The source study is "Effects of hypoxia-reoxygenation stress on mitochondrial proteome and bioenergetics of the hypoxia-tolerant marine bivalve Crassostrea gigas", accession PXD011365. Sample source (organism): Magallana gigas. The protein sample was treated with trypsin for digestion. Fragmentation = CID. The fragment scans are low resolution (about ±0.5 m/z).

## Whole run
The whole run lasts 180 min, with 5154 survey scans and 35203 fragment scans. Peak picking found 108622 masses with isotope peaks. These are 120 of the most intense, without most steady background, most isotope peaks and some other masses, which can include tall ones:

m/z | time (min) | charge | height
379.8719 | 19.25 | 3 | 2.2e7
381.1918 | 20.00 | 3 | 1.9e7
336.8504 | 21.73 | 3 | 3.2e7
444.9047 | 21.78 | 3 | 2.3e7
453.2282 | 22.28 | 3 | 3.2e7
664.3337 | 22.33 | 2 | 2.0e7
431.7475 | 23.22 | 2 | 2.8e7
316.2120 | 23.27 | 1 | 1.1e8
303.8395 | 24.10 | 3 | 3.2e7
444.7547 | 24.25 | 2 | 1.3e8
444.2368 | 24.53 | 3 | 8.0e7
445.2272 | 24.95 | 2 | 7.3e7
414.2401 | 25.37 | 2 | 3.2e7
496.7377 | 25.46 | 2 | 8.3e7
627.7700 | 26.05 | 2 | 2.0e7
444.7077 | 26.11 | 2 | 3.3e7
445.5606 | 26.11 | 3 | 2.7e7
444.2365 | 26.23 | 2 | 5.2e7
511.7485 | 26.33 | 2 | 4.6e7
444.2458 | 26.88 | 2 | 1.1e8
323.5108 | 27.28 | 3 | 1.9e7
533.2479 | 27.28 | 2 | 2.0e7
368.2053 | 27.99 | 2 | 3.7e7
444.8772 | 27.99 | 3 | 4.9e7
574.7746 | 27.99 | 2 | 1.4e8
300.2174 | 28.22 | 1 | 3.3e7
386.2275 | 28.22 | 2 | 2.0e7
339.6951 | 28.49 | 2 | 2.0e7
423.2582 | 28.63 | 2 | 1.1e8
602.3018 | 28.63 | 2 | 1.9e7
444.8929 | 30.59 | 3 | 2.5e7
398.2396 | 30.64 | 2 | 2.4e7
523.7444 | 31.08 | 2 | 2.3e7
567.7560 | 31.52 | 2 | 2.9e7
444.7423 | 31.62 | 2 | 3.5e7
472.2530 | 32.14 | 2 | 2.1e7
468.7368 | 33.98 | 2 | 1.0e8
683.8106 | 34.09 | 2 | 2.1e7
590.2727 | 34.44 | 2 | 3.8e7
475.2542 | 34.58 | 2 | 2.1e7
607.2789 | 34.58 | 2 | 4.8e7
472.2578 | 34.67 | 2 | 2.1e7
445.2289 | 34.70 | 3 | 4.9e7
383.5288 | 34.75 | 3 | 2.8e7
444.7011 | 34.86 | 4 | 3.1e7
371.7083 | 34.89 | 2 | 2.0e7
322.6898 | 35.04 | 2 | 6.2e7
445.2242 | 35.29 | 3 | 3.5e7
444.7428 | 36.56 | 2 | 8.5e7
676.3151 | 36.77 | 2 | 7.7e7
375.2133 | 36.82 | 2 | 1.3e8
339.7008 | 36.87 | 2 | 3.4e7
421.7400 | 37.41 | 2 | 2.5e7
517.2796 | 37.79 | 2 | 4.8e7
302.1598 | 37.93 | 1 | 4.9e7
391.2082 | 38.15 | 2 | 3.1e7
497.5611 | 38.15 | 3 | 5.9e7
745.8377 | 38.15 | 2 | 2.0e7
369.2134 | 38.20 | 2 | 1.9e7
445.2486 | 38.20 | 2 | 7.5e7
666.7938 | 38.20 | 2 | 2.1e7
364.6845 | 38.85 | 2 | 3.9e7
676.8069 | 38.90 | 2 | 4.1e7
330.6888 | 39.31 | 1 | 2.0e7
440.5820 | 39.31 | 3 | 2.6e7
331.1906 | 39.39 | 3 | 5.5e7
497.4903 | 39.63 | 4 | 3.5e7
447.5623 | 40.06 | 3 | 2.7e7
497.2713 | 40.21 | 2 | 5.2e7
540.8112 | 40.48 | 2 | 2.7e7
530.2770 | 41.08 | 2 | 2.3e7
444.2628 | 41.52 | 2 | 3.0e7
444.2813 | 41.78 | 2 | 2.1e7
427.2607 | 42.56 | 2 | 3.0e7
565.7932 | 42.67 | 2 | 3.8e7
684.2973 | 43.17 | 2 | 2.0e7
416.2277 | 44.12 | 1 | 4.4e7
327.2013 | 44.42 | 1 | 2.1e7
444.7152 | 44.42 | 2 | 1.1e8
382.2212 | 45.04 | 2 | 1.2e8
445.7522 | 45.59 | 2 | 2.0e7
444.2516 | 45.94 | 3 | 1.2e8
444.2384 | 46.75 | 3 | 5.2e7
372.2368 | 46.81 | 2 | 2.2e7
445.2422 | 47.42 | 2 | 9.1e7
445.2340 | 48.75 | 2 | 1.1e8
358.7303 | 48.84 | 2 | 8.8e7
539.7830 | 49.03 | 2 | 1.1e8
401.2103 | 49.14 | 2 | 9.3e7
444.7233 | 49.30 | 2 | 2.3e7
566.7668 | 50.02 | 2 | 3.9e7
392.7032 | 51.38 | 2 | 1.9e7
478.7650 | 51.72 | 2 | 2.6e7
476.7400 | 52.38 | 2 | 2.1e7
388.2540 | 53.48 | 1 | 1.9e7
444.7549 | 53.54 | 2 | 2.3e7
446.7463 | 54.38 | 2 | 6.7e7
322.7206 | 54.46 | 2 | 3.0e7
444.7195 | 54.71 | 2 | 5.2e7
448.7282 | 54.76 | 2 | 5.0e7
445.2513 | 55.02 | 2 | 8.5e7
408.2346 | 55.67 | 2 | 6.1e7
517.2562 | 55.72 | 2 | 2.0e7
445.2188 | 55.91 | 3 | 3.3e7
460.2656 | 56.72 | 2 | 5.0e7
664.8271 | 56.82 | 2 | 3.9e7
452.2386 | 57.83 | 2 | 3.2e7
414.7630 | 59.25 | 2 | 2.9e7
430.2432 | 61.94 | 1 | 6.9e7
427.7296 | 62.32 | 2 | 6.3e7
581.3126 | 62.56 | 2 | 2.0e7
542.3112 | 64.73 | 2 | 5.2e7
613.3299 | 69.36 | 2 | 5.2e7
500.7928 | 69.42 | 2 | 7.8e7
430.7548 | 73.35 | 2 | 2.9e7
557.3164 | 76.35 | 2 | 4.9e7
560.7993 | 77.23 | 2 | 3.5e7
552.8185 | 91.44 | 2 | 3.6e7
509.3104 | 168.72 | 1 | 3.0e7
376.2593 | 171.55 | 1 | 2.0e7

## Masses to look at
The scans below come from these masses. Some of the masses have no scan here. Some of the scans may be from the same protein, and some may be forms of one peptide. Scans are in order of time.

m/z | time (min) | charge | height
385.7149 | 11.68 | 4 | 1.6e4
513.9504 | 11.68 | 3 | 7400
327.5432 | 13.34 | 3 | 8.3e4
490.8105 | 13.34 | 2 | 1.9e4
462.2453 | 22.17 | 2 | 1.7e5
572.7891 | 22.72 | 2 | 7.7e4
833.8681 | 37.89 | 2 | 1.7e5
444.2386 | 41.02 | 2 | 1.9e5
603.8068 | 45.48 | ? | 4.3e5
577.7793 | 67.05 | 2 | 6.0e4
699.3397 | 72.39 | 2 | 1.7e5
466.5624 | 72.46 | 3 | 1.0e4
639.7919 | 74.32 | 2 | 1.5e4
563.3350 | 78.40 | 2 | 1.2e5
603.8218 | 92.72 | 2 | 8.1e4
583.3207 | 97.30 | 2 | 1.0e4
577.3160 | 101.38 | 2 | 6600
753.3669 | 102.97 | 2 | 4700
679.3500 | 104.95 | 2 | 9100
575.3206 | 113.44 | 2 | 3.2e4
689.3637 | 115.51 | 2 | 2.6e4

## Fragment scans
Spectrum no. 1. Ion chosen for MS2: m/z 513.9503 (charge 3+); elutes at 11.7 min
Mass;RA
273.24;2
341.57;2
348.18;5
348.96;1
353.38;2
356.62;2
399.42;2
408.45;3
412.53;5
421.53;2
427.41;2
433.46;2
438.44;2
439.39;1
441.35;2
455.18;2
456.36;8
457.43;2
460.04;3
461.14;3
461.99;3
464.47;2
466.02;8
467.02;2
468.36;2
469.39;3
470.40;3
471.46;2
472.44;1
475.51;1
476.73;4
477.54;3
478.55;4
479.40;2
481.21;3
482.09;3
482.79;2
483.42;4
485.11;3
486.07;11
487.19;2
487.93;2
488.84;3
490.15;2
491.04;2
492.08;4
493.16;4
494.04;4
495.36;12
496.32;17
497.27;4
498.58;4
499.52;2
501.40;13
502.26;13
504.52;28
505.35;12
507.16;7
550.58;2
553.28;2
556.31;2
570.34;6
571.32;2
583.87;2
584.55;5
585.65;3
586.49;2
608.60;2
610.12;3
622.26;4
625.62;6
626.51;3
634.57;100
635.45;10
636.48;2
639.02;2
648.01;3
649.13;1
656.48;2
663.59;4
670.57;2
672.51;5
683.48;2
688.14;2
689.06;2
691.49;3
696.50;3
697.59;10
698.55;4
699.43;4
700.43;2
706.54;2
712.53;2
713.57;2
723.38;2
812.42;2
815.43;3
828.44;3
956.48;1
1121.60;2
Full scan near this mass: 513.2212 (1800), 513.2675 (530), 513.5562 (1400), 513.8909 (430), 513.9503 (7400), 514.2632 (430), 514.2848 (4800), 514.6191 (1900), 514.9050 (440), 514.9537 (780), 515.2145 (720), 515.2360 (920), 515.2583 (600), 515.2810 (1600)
Best candidate: SGKPAEEEQKPLVK
Confidence: 99%
From: MICOS complex subunit MIC60 (A0A8W8IMY3, Magallana gigas)
Assignments:
- y4, 456.36
- y5, 584.55
- y6, 712.53
- y8++, 486.07
- y11++, 634.57
- y12+++, 466.02
- b6, 570.34
- b8, 828.44
- b12++, 648.01
- b13++, 697.59
- y4 iso1, 457.43
- b6 iso1, 571.32
- y5 iso1, 585.65

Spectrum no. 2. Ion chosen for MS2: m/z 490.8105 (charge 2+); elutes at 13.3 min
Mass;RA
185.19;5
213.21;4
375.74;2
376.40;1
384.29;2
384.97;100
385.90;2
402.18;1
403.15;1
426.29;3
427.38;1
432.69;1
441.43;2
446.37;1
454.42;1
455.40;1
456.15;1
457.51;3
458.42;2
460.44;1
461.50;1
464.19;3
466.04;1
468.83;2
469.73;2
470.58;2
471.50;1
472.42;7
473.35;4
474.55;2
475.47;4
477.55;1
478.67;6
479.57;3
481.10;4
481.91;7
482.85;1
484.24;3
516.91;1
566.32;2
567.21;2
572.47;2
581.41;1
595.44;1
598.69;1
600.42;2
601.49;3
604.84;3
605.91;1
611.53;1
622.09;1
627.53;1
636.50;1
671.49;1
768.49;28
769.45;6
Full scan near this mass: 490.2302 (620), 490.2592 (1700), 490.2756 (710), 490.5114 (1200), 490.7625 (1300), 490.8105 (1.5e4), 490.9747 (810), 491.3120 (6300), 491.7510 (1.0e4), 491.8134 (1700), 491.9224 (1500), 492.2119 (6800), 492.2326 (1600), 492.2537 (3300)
Best candidate: VIPAKPVEK
Confidence: 99%
From: MICOS complex subunit MIC60 (A0A8W8IMY3, Magallana gigas)
Assignments:
- y4, 472.42
- y7, 768.49
- y7++, 384.97
- b2, 213.21
- a2, 185.19
- precursor-H2O++, 481.91
- y7 iso1, 769.45

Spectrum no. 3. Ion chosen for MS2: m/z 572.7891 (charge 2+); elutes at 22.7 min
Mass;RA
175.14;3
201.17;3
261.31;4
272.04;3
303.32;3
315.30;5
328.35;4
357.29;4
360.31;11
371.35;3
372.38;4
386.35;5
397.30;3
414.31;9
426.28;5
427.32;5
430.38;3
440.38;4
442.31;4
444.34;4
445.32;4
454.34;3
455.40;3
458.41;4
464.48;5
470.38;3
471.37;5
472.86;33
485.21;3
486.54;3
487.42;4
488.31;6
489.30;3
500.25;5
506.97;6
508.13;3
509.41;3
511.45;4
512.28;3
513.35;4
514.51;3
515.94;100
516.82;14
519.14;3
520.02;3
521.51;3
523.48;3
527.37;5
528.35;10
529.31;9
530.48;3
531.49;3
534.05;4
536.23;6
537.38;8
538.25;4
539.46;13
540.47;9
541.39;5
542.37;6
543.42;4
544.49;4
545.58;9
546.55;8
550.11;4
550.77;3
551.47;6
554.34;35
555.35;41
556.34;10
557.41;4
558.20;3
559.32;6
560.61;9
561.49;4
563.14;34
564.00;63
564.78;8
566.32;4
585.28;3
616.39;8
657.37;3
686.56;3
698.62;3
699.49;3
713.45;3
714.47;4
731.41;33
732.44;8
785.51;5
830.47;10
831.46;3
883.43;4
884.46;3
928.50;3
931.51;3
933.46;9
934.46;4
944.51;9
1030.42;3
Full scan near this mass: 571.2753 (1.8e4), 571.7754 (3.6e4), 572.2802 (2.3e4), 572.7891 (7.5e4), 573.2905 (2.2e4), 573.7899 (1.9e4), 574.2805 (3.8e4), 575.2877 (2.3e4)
Best candidate: SLNVDQQGQR
Confidence: 99%
From: Hermansky-Pudlak syndrome 1-like protein (CGI_10007341, K1PE78, Magallana gigas)
Assignments:
- y1, 175.14
- y2, 303.32
- y3, 360.31
- y4, 488.31
- y5, 616.39
- y6, 731.41
- y7, 830.47
- y8, 944.51
- y8++, 472.86
- b2, 201.17
- b3, 315.30
- b4, 414.31
- b6, 657.37
- b7, 785.51
- y6-H2O, 713.45
- b4-NH3, 397.30
- a4, 386.35
- precursor-H2O++, 564.00
- y4 iso1, 489.30
- y6 iso1, 732.44
- y7 iso1, 831.46

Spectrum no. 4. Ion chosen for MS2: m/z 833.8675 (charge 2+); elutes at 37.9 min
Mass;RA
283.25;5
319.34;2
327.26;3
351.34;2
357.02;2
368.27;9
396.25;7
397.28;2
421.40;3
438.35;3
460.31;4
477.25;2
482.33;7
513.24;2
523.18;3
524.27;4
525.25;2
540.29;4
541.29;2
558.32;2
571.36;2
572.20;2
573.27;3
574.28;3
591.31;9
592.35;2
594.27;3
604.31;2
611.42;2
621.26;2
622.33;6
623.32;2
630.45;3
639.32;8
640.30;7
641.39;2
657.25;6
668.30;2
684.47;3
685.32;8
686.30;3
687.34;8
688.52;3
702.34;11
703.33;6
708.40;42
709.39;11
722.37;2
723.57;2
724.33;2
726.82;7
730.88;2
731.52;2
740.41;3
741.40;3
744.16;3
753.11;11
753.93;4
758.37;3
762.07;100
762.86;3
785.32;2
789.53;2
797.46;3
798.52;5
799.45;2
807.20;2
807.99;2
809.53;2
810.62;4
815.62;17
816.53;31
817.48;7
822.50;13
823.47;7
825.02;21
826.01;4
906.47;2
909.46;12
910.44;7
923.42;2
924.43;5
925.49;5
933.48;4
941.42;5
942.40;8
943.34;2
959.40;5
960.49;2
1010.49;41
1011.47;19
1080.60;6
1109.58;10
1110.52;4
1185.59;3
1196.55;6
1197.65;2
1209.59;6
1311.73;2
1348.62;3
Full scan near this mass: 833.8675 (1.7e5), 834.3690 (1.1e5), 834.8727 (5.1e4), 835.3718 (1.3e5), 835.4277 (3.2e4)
Best candidate: GSPDNSVTSNPEYGSR
Confidence: 99%
From: Doublecortin domain-containing protein (A0A8W8N8K8, Magallana gigas)
Assignments:
- y4, 482.33
- y6, 708.40
- y7, 822.50
- y8, 909.46
- y9, 1010.49
- y10, 1109.58
- y11, 1196.55
- y14++, 762.07
- b7, 657.25
- b8, 758.37
- b10, 959.40
- b12, 1185.59
- b13, 1348.62
- y5-NH3, 594.27
- y14-H2O++, 753.11
- b6-H2O, 540.29
- b7-H2O, 639.32
- b8-H2O, 740.41
- b10-H2O, 941.42
- b10-NH3, 942.40
- precursor-H2O++, 825.02
- y6 iso1, 709.39
- y7 iso1, 823.47
- y8 iso1, 910.44
- b10-NH3 iso1, 943.34
- b10 iso1, 960.49
- y9 iso1, 1011.47
- y10 iso1, 1110.52
- y11 iso1, 1197.65

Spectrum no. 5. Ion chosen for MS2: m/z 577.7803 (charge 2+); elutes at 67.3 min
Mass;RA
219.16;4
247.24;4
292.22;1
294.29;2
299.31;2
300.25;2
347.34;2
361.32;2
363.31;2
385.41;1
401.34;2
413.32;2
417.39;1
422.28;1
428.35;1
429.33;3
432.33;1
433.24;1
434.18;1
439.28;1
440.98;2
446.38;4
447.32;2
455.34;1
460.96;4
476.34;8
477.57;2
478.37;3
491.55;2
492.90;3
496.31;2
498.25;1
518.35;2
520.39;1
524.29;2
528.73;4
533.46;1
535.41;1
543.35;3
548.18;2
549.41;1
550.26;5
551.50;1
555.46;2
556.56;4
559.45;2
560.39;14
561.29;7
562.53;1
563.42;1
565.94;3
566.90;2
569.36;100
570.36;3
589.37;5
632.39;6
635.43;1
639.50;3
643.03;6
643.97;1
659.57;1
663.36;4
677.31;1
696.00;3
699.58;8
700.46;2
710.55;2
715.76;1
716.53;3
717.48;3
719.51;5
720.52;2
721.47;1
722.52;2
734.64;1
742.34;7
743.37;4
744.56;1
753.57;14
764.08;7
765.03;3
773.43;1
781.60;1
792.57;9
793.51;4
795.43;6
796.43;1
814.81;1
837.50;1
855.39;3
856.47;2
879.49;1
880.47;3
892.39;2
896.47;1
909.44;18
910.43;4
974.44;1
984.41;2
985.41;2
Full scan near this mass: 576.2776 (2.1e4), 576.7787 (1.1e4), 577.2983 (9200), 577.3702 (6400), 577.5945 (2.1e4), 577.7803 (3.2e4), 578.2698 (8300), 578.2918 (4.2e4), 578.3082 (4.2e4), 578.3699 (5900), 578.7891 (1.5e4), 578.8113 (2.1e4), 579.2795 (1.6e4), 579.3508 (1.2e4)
Best candidate: unassigned

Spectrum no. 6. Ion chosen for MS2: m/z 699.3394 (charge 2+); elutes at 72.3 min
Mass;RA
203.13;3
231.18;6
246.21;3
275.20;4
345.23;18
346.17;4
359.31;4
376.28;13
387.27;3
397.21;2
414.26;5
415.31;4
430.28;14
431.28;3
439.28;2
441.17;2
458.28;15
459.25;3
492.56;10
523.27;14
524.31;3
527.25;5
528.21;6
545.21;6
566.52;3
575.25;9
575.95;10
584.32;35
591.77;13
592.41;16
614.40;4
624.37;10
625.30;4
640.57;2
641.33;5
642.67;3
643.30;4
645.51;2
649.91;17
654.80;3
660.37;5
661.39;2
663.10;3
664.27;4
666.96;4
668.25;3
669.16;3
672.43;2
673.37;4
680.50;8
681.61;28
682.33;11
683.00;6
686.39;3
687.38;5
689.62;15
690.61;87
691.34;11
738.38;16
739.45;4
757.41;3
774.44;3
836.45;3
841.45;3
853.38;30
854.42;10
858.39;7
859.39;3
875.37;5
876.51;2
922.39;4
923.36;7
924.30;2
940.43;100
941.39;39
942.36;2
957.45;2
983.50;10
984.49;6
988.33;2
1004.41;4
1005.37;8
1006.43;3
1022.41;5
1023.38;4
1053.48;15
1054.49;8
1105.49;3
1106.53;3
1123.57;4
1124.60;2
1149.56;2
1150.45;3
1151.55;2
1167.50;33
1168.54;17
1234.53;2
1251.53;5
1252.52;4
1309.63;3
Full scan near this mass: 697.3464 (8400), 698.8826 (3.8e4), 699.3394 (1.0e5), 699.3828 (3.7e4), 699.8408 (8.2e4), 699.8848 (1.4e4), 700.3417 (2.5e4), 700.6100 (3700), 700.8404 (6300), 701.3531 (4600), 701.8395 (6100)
Best candidate: VMNLSDNTFTQK
Confidence: 99%
From: Ran-GTPase activating protein 1 C-terminal domain-containing protein (A0A8W8LFC7, Magallana gigas)
Assignments:
- y2, 275.20
- y3, 376.28
- y4, 523.27
- y5, 624.37
- y6, 738.38
- y7, 853.38
- y8, 940.43
- y9, 1053.48
- y10, 1167.50
- y10++, 584.32
- y11++, 649.91
- b2, 231.18
- b3, 345.23
- b4, 458.28
- b5, 545.21
- b6, 660.37
- b7, 774.44
- b8, 875.37
- b9, 1022.41
- b10, 1123.57
- b11, 1251.53
- y7-NH3, 836.45
- y8-H2O, 922.39
- y8-NH3, 923.36
- y10-H2O, 1149.56
- y10-H2O++, 575.25
- b4-NH3, 441.17
- b5-NH3, 528.21
- b6-NH3, 643.30
- b7-NH3, 757.41
- b8-NH3, 858.39
- b9-H2O, 1004.41
- b9-NH3, 1005.37
- b10-H2O, 1105.49
- b11-NH3, 1234.53
- a2, 203.13
- a4, 430.28
- precursor-H2O++, 690.61
- b4 iso1, 459.25
- y4 iso1, 524.31
- y5 iso1, 625.30
- b6 iso1, 661.39
- y6 iso1, 739.45
- y7 iso1, 854.42
- b8-NH3 iso1, 859.39
- b8 iso1, 876.51
- y8-NH3 iso1, 924.30
- y8 iso1, 941.39
- b9-NH3 iso1, 1006.43
- b9 iso1, 1023.38
- y9 iso1, 1054.49
- b10 iso1, 1124.60
- y10 iso1, 1168.54
- b11 iso1, 1252.52

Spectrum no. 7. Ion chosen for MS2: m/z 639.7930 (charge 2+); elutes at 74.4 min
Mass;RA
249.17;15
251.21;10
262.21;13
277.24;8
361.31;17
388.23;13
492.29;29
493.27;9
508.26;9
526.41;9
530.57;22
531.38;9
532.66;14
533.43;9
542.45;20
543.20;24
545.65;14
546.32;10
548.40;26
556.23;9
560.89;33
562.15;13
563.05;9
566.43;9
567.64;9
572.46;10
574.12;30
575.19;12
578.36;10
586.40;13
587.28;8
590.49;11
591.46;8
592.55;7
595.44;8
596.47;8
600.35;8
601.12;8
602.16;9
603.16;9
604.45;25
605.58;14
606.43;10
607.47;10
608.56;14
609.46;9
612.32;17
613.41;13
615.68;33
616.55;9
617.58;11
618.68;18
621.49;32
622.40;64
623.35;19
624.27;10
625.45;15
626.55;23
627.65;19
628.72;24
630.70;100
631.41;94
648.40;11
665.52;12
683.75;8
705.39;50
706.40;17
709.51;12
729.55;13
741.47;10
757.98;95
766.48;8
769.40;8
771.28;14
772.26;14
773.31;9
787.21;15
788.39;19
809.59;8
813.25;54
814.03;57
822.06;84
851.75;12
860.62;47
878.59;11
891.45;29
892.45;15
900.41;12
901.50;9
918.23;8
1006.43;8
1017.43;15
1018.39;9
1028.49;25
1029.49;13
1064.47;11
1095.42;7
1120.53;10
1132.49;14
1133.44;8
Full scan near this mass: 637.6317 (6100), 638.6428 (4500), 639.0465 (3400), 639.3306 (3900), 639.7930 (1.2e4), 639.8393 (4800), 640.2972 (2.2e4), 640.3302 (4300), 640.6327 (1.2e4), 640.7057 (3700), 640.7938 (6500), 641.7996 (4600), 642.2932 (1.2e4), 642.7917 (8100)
Best candidate: not identified

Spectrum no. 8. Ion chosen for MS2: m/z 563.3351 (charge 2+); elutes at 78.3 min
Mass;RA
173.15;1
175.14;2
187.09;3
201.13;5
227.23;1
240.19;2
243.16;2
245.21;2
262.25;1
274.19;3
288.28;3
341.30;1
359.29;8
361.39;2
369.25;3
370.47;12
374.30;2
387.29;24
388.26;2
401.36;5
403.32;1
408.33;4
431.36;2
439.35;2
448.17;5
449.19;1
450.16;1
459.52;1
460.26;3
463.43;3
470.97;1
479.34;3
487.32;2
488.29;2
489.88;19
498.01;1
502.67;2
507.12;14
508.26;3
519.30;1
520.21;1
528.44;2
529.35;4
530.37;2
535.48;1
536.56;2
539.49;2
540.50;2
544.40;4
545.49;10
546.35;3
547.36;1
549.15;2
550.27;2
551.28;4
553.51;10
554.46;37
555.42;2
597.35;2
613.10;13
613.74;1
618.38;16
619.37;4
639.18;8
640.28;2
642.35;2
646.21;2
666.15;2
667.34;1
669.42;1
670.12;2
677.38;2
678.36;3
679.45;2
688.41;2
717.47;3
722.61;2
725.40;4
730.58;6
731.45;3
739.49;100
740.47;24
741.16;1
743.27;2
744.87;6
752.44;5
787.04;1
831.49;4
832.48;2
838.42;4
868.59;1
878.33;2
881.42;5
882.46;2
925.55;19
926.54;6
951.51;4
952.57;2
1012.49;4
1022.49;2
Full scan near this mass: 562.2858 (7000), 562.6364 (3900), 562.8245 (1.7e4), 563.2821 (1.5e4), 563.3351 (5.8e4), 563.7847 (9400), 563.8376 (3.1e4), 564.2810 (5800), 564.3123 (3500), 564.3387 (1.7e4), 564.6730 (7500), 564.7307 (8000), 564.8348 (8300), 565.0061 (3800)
Best candidate: LSGEPLQIIR
Confidence: 99%
From: GB1/RHD3-type G domain-containing protein (A0A8W8I303, Magallana gigas)
Assignments:
- y2, 288.28
- y3, 401.36
- y4, 529.35
- y6, 739.49
- y6++, 370.47
- y8, 925.55
- y8++, 463.43
- y9, 1012.49
- y9++, 507.12
- b2, 201.13
- b4, 387.29
- b7, 725.40
- b8, 838.42
- b9, 951.51
- b3-H2O, 240.19
- b4-H2O, 369.25
- a4, 359.29
- precursor-H2O++, 554.46
- b4 iso1, 388.26
- y6 iso1, 740.47
- y8 iso1, 926.54
- b9 iso1, 952.57

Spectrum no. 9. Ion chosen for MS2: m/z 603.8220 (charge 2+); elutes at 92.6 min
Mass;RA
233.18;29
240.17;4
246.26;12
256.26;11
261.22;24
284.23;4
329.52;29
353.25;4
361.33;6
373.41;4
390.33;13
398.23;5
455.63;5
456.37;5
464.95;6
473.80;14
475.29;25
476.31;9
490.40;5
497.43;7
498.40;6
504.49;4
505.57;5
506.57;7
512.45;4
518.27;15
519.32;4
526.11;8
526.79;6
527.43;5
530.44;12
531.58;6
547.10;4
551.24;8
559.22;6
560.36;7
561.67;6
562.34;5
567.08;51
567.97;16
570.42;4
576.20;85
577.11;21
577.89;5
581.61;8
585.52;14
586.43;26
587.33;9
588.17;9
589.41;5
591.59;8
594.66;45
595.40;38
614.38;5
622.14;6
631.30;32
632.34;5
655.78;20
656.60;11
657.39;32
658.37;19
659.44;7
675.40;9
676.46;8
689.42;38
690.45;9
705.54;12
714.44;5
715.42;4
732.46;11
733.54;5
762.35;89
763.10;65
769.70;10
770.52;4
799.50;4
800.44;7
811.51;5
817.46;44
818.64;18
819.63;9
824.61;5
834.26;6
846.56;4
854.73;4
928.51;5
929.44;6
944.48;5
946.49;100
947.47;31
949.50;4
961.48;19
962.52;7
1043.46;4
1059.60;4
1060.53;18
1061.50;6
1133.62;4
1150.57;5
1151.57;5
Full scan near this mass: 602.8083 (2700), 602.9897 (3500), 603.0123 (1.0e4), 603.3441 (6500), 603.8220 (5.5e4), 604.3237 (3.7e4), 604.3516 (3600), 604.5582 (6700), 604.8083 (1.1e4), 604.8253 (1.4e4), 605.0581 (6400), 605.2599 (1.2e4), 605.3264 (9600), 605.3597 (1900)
Best candidate: FLEQLTNDVK
Confidence: 99%
From: Doublecortin domain-containing protein (A0A8W8N8K8, Magallana gigas)
Assignments:
- y2, 246.26
- y3, 361.33
- y4, 475.29
- y5, 576.20
- y6, 689.42
- y7, 817.46
- y8, 946.49
- y8++, 473.80
- y9, 1059.60
- y9++, 530.44
- b2, 261.22
- b3, 390.33
- b4, 518.27
- b5, 631.30
- b6, 732.46
- b7, 846.56
- b8, 961.48
- b9, 1060.53
- y7-H2O, 799.50
- y7-NH3, 800.44
- y8-H2O, 928.51
- y8-NH3, 929.44
- b5-NH3, 614.38
- b6-H2O, 714.44
- b8-NH3, 944.48
- b9-NH3, 1043.46
- a2, 233.18
- precursor-H2O++, 594.66
- y4 iso1, 476.31
- b4 iso1, 519.32
- y5 iso1, 577.11
- b5 iso1, 632.34
- y6 iso1, 690.45
- b6 iso1, 733.54
- y7 iso1, 818.64
- y8 iso1, 947.47
- b8 iso1, 962.52
- b9 iso1, 1061.50

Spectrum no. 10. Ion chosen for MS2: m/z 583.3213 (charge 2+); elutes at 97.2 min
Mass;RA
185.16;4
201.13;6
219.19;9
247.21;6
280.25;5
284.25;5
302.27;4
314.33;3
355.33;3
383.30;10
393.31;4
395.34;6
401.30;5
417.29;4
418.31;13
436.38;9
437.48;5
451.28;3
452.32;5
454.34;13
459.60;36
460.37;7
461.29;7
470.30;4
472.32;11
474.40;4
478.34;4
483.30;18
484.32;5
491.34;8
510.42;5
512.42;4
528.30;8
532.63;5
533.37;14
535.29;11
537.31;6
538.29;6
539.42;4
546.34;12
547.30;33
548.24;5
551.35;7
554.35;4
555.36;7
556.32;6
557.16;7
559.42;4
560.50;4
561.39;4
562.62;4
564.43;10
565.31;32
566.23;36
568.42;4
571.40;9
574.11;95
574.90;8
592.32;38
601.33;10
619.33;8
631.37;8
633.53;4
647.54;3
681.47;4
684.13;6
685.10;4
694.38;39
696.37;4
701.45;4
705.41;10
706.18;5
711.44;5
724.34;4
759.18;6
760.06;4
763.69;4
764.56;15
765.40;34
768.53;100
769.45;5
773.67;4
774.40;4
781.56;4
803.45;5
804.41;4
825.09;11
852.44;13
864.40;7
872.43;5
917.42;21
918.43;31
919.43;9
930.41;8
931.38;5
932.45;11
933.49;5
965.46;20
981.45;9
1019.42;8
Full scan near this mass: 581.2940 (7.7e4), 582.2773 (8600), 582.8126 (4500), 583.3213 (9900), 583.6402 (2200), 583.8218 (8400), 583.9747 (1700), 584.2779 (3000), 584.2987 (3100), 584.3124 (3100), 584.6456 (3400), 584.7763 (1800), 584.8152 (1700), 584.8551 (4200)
Best candidate: ALEFLGGAIM(ox)K
Confidence: 90%
Close rivals: TVTVAFPFQR (prob. 5%)
From: Ran-GTPase activating protein 1 C-terminal domain-containing protein (A0A8W8LFC7, Magallana gigas)
Assignments for the first candidate:
- y4, 478.34
- y5, 535.29
- y6, 592.32
- y7, 705.41
- y8, 852.44
- y9, 981.45
- b2, 185.16
- b6, 631.37
- b9, 872.43
- b10, 1019.42
- a5, 546.34
- precursor-H2O++, 574.11

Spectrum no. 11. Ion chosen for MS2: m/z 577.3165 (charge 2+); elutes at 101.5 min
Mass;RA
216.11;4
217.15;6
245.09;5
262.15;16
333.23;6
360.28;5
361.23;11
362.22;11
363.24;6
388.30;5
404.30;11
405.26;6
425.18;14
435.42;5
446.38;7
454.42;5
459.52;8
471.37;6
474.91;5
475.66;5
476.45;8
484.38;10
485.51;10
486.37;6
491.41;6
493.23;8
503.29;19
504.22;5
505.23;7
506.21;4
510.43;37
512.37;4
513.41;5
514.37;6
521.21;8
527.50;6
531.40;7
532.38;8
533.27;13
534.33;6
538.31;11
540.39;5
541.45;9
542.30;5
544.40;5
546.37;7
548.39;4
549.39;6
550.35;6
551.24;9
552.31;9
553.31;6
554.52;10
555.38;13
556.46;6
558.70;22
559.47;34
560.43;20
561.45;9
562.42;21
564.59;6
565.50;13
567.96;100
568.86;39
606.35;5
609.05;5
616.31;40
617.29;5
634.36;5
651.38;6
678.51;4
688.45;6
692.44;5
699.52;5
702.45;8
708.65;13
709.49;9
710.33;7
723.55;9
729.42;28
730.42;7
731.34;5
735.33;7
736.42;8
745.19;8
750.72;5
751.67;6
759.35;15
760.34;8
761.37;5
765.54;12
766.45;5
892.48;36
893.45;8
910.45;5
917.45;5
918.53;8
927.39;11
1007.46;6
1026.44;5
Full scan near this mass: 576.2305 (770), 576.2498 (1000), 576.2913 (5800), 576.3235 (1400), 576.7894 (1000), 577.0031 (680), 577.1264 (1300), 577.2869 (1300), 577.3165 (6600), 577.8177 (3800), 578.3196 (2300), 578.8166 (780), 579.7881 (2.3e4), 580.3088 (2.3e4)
Best candidate: FNYLLDQIK
Confidence: 99%
From: Dynein heavy chain 5, axonemal (CGI_10017921, K1PX83, Magallana gigas)
Assignments:
- y3, 388.30
- y4, 503.29
- y5, 616.31
- y6, 729.42
- y7, 892.48
- b2, 262.15
- b3, 425.18
- b4, 538.31
- b5, 651.38
- b8, 1007.46
- b2-NH3, 245.09
- b4-NH3, 521.21
- b5-NH3, 634.36
- precursor-H2O++, 567.96
- y4 iso1, 504.22
- y5 iso1, 617.29
- y6 iso1, 730.42
- y7 iso1, 893.45

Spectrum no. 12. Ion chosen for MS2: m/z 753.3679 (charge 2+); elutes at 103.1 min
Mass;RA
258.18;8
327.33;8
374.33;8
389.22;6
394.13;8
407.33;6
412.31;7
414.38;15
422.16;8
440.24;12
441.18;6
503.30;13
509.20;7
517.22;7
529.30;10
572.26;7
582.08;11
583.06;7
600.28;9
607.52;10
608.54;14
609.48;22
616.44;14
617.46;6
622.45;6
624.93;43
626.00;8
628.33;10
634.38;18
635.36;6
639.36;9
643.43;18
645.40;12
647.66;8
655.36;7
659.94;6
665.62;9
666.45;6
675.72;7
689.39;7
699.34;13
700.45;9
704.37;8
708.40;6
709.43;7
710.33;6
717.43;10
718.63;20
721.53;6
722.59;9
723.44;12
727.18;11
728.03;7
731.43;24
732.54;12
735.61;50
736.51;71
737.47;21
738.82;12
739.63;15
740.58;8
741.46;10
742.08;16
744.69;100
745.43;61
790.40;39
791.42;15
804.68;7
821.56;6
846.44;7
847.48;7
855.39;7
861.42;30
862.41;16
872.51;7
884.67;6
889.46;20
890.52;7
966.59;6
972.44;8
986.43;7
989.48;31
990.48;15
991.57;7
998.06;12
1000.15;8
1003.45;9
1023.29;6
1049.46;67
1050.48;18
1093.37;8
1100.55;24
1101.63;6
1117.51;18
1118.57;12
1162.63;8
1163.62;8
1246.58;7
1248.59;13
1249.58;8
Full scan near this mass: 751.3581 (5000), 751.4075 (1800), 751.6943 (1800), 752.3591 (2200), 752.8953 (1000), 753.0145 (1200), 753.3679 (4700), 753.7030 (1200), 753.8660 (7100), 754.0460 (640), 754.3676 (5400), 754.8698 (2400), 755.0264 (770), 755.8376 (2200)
Best candidate: WAMQQLNMENLK
Confidence: 99%
From: Glutamate receptor, ionotropic kainate 2 (CGI_10006845, K1PEX2, Magallana gigas)
Assignments:
- y3, 374.33
- y4, 503.30
- y5, 634.38
- y7, 861.42
- y8, 989.48
- y9, 1117.51
- y10, 1248.59
- y10++, 624.93
- b2, 258.18
- b3, 389.22
- b4, 517.22
- b5, 645.40
- b7, 872.51
- b8, 1003.45
- b10, 1246.58
- y8-NH3, 972.44
- y9-NH3, 1100.55
- b5-NH3, 628.33
- b7-NH3, 855.39
- b8-NH3, 986.43
- precursor-H2O++, 744.69
- y5 iso1, 635.36
- y7 iso1, 862.41
- y8 iso1, 990.48
- y9-NH3 iso1, 1101.63
- y9 iso1, 1118.57
- y10 iso1, 1249.58

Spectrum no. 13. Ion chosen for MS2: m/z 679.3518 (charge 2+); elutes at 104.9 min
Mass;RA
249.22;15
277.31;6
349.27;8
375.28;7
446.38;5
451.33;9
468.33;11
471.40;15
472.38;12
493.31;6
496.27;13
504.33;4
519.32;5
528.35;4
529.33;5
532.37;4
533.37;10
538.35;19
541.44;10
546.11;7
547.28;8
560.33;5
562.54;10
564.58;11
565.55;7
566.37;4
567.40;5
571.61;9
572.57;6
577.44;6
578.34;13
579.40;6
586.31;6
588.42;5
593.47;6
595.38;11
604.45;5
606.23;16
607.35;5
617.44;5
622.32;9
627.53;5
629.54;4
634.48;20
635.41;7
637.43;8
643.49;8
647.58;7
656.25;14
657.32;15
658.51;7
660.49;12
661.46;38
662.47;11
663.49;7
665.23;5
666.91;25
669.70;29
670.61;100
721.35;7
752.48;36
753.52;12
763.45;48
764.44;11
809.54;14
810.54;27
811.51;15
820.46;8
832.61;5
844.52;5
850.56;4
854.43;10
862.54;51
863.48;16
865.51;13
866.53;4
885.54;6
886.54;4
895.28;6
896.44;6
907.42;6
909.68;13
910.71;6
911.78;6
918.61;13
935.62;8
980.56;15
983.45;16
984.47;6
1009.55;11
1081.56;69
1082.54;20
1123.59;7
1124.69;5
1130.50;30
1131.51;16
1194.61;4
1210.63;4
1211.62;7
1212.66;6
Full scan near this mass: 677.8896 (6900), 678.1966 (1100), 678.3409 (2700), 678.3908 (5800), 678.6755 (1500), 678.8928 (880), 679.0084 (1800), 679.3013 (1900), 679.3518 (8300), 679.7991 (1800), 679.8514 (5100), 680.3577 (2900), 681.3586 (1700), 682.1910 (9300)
Best candidate: YITDIDVSYIR
Confidence: 99%
From: NADH dehydrogenase [ubiquinone] 1 alpha subcomplex subunit 9, mitochondrial (A0A8W8N6W0, Magallana gigas)
Assignments:
- y3, 451.33
- y4, 538.35
- y5, 637.43
- y6, 752.48
- y7, 865.51
- y8, 980.56
- y9, 1081.56
- y9++, 541.44
- y10, 1194.61
- b2, 277.31
- b4, 493.31
- b5, 606.23
- b6, 721.35
- b7, 820.46
- b8, 907.42
- b5-H2O, 588.42
- a2, 249.22
- a5, 578.34
- precursor-H2O++, 670.61
- b5 iso1, 607.35
- y6 iso1, 753.52
- y7 iso1, 866.53
- y9 iso1, 1082.54

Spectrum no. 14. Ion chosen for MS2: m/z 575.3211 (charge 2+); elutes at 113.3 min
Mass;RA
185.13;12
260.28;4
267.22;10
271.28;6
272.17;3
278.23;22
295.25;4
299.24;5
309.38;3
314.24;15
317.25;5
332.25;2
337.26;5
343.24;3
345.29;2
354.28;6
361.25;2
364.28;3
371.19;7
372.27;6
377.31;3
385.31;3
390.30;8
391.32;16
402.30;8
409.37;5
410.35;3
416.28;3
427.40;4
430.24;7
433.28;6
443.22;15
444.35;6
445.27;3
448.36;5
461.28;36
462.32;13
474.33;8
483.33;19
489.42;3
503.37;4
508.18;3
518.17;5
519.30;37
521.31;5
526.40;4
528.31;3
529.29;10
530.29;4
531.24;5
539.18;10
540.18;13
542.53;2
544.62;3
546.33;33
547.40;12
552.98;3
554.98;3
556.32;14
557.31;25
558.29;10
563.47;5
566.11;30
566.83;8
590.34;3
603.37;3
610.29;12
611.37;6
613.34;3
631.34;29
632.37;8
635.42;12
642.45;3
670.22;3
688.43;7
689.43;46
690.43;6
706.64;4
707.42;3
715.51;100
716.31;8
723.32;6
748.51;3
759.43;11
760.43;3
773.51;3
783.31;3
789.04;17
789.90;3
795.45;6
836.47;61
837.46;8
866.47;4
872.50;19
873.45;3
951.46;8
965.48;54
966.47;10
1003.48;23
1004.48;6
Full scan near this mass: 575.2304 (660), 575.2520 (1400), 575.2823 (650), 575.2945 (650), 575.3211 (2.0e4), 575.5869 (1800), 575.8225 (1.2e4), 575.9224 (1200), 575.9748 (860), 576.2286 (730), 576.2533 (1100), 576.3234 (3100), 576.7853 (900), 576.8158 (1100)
Compared with scan 10, this peptide measures about 16.00 Da lighter. Recurring here: scan 10's b2, b6 and b9. Moved by the same mass: scan 10's b10 to 1003.48, y4 to 462.32, y5 to 519.30, y7 to 689.43, y8 to 836.47.
Best candidate: ALEFLGGAIMK
Confidence: 99%
From: Ran-GTPase activating protein 1 C-terminal domain-containing protein (A0A8W8LFC7, Magallana gigas)
Assignments:
- y2, 278.23
- y3, 391.32
- y4, 462.32
- y5, 519.30
- y7, 689.43
- y8, 836.47
- y9, 965.48
- y9++, 483.33
- b2, 185.13
- b3, 314.24
- b4, 461.28
- b6, 631.34
- b7, 688.43
- b8, 759.43
- b9, 872.50
- b10, 1003.48
- b4-H2O, 443.22
- b5-H2O, 556.32
- b6-H2O, 613.34
- a4, 433.28
- a6, 603.37
- precursor-H2O++, 566.11
- b6 iso1, 632.37
- y7 iso1, 690.43
- b8 iso1, 760.43
- y8 iso1, 837.46
- b9 iso1, 873.45
- y9 iso1, 966.47
- b10 iso1, 1004.48

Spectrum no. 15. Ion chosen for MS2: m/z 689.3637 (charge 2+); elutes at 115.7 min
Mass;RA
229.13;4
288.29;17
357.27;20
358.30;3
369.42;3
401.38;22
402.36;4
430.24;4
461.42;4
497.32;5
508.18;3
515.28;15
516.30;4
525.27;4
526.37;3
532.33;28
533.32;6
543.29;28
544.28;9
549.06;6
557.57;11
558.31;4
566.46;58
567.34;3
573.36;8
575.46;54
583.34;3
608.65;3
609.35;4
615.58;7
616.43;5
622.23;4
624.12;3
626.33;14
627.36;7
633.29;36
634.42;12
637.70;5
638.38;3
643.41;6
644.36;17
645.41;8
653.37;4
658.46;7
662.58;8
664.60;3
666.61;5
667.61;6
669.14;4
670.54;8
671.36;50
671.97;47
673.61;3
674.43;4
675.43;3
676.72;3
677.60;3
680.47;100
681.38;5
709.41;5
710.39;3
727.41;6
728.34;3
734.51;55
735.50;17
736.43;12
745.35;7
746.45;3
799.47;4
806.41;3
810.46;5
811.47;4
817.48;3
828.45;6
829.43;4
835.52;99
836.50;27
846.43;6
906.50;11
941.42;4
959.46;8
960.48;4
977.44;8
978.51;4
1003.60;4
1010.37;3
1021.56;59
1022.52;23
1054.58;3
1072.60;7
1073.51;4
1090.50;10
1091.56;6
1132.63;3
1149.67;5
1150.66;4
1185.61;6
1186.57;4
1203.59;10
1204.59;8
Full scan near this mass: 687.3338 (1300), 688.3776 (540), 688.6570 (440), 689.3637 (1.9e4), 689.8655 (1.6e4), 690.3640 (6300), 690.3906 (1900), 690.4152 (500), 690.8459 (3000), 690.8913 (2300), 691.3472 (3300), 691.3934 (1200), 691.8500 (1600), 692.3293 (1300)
Best candidate: LDQWTTTMLLR
Confidence: 99%
From: Alpha-soluble NSF attachment protein (CGI_10011129, K1P541, Magallana gigas)
Assignments:
- y2, 288.29
- y3, 401.38
- y4, 532.33
- y5, 633.29
- y6, 734.51
- y7, 835.52
- y8, 1021.56
- y9, 1149.67
- y9++, 575.46
- b2, 229.13
- b3, 357.27
- b4, 543.29
- b5, 644.36
- b6, 745.35
- b7, 846.43
- b8, 977.44
- b9, 1090.50
- b10, 1203.59
- y7-H2O, 817.48
- y8-H2O, 1003.60
- y9-NH3, 1132.63
- y9-H2O++, 566.46
- b4-H2O, 525.27
- b5-H2O, 626.33
- b6-H2O, 727.41
- b7-H2O, 828.45
- b8-H2O, 959.46
- b9-H2O, 1072.60
- b10-H2O, 1185.61
- a4, 515.28
- precursor-H2O++, 680.47
- b3 iso1, 358.30
- y3 iso1, 402.36
- y4 iso1, 533.32
- b4 iso1, 544.28
- y5 iso1, 634.42
- b5 iso1, 645.41
- y6 iso1, 735.50
- b6 iso1, 746.45
- y7 iso1, 836.50
- b8 iso1, 978.51
- y8 iso1, 1022.52
- b9 iso1, 1091.56
- y9 iso1, 1150.66
- b10 iso1, 1204.59

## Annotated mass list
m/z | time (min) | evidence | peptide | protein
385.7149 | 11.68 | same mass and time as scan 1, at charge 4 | SGKPAEEEQKPLVK | MICOS complex subunit MIC60 (A0A8W8IMY3)
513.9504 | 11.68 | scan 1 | SGKPAEEEQKPLVK | MICOS complex subunit MIC60 (A0A8W8IMY3)
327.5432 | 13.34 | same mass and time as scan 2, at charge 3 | VIPAKPVEK | MICOS complex subunit MIC60 (A0A8W8IMY3)
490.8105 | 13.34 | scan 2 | VIPAKPVEK | MICOS complex subunit MIC60 (A0A8W8IMY3)
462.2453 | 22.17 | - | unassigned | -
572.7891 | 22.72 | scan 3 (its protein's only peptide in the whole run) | SLNVDQQGQR | Hermansky-Pudlak syndrome 1-like protein (K1PE78) (rests on one peptide)
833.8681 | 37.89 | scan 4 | GSPDNSVTSNPEYGSR | Doublecortin domain-containing protein (A0A8W8N8K8)
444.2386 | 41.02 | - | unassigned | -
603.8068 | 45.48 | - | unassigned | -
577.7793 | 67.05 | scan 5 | unassigned | -
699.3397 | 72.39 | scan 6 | VMNLSDNTFTQK | Ran-GTPase activating protein 1 C-terminal domain-containing protein (A0A8W8LFC7)
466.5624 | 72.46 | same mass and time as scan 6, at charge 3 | VMNLSDNTFTQK | Ran-GTPase activating protein 1 C-terminal domain-containing protein (A0A8W8LFC7)
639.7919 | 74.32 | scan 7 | unassigned | -
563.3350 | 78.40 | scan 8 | LSGEPLQIIR | GB1/RHD3-type G domain-containing protein (A0A8W8I303)
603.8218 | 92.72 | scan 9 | FLEQLTNDVK | Doublecortin domain-containing protein (A0A8W8N8K8)
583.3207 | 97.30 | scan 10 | ALEFLGGAIM(ox)K | Ran-GTPase activating protein 1 C-terminal domain-containing protein (A0A8W8LFC7)
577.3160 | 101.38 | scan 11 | FNYLLDQIK | Dynein heavy chain 5, axonemal (K1PX83)
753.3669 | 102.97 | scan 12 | WAMQQLNMENLK | Glutamate receptor, ionotropic kainate 2 (K1PEX2)
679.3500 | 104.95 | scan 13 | YITDIDVSYIR | NADH dehydrogenase [ubiquinone] 1 alpha subcomplex subunit 9, mitochondrial (A0A8W8N6W0)
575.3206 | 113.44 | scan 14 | ALEFLGGAIMK | Ran-GTPase activating protein 1 C-terminal domain-containing protein (A0A8W8LFC7)
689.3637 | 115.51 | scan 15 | LDQWTTTMLLR | Alpha-soluble NSF attachment protein (K1P541)

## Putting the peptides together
- Scans 1 and 2: 2 peptides of MICOS complex subunit MIC60 (A0A8W8IMY3, Magallana gigas). These scans cover residues 91-113 of its 691 residues.
- Scans 4 and 9: 2 peptides of Doublecortin domain-containing protein (A0A8W8N8K8, Magallana gigas). These scans cover residues 51-60 and 280-295 of its 1720 residues.
- Scans 6, 10 and 14: 2 peptides of Ran-GTPase activating protein 1 C-terminal domain-containing protein (A0A8W8LFC7, Magallana gigas). These scans cover residues 100-110 and 241-252 of its 569 residues.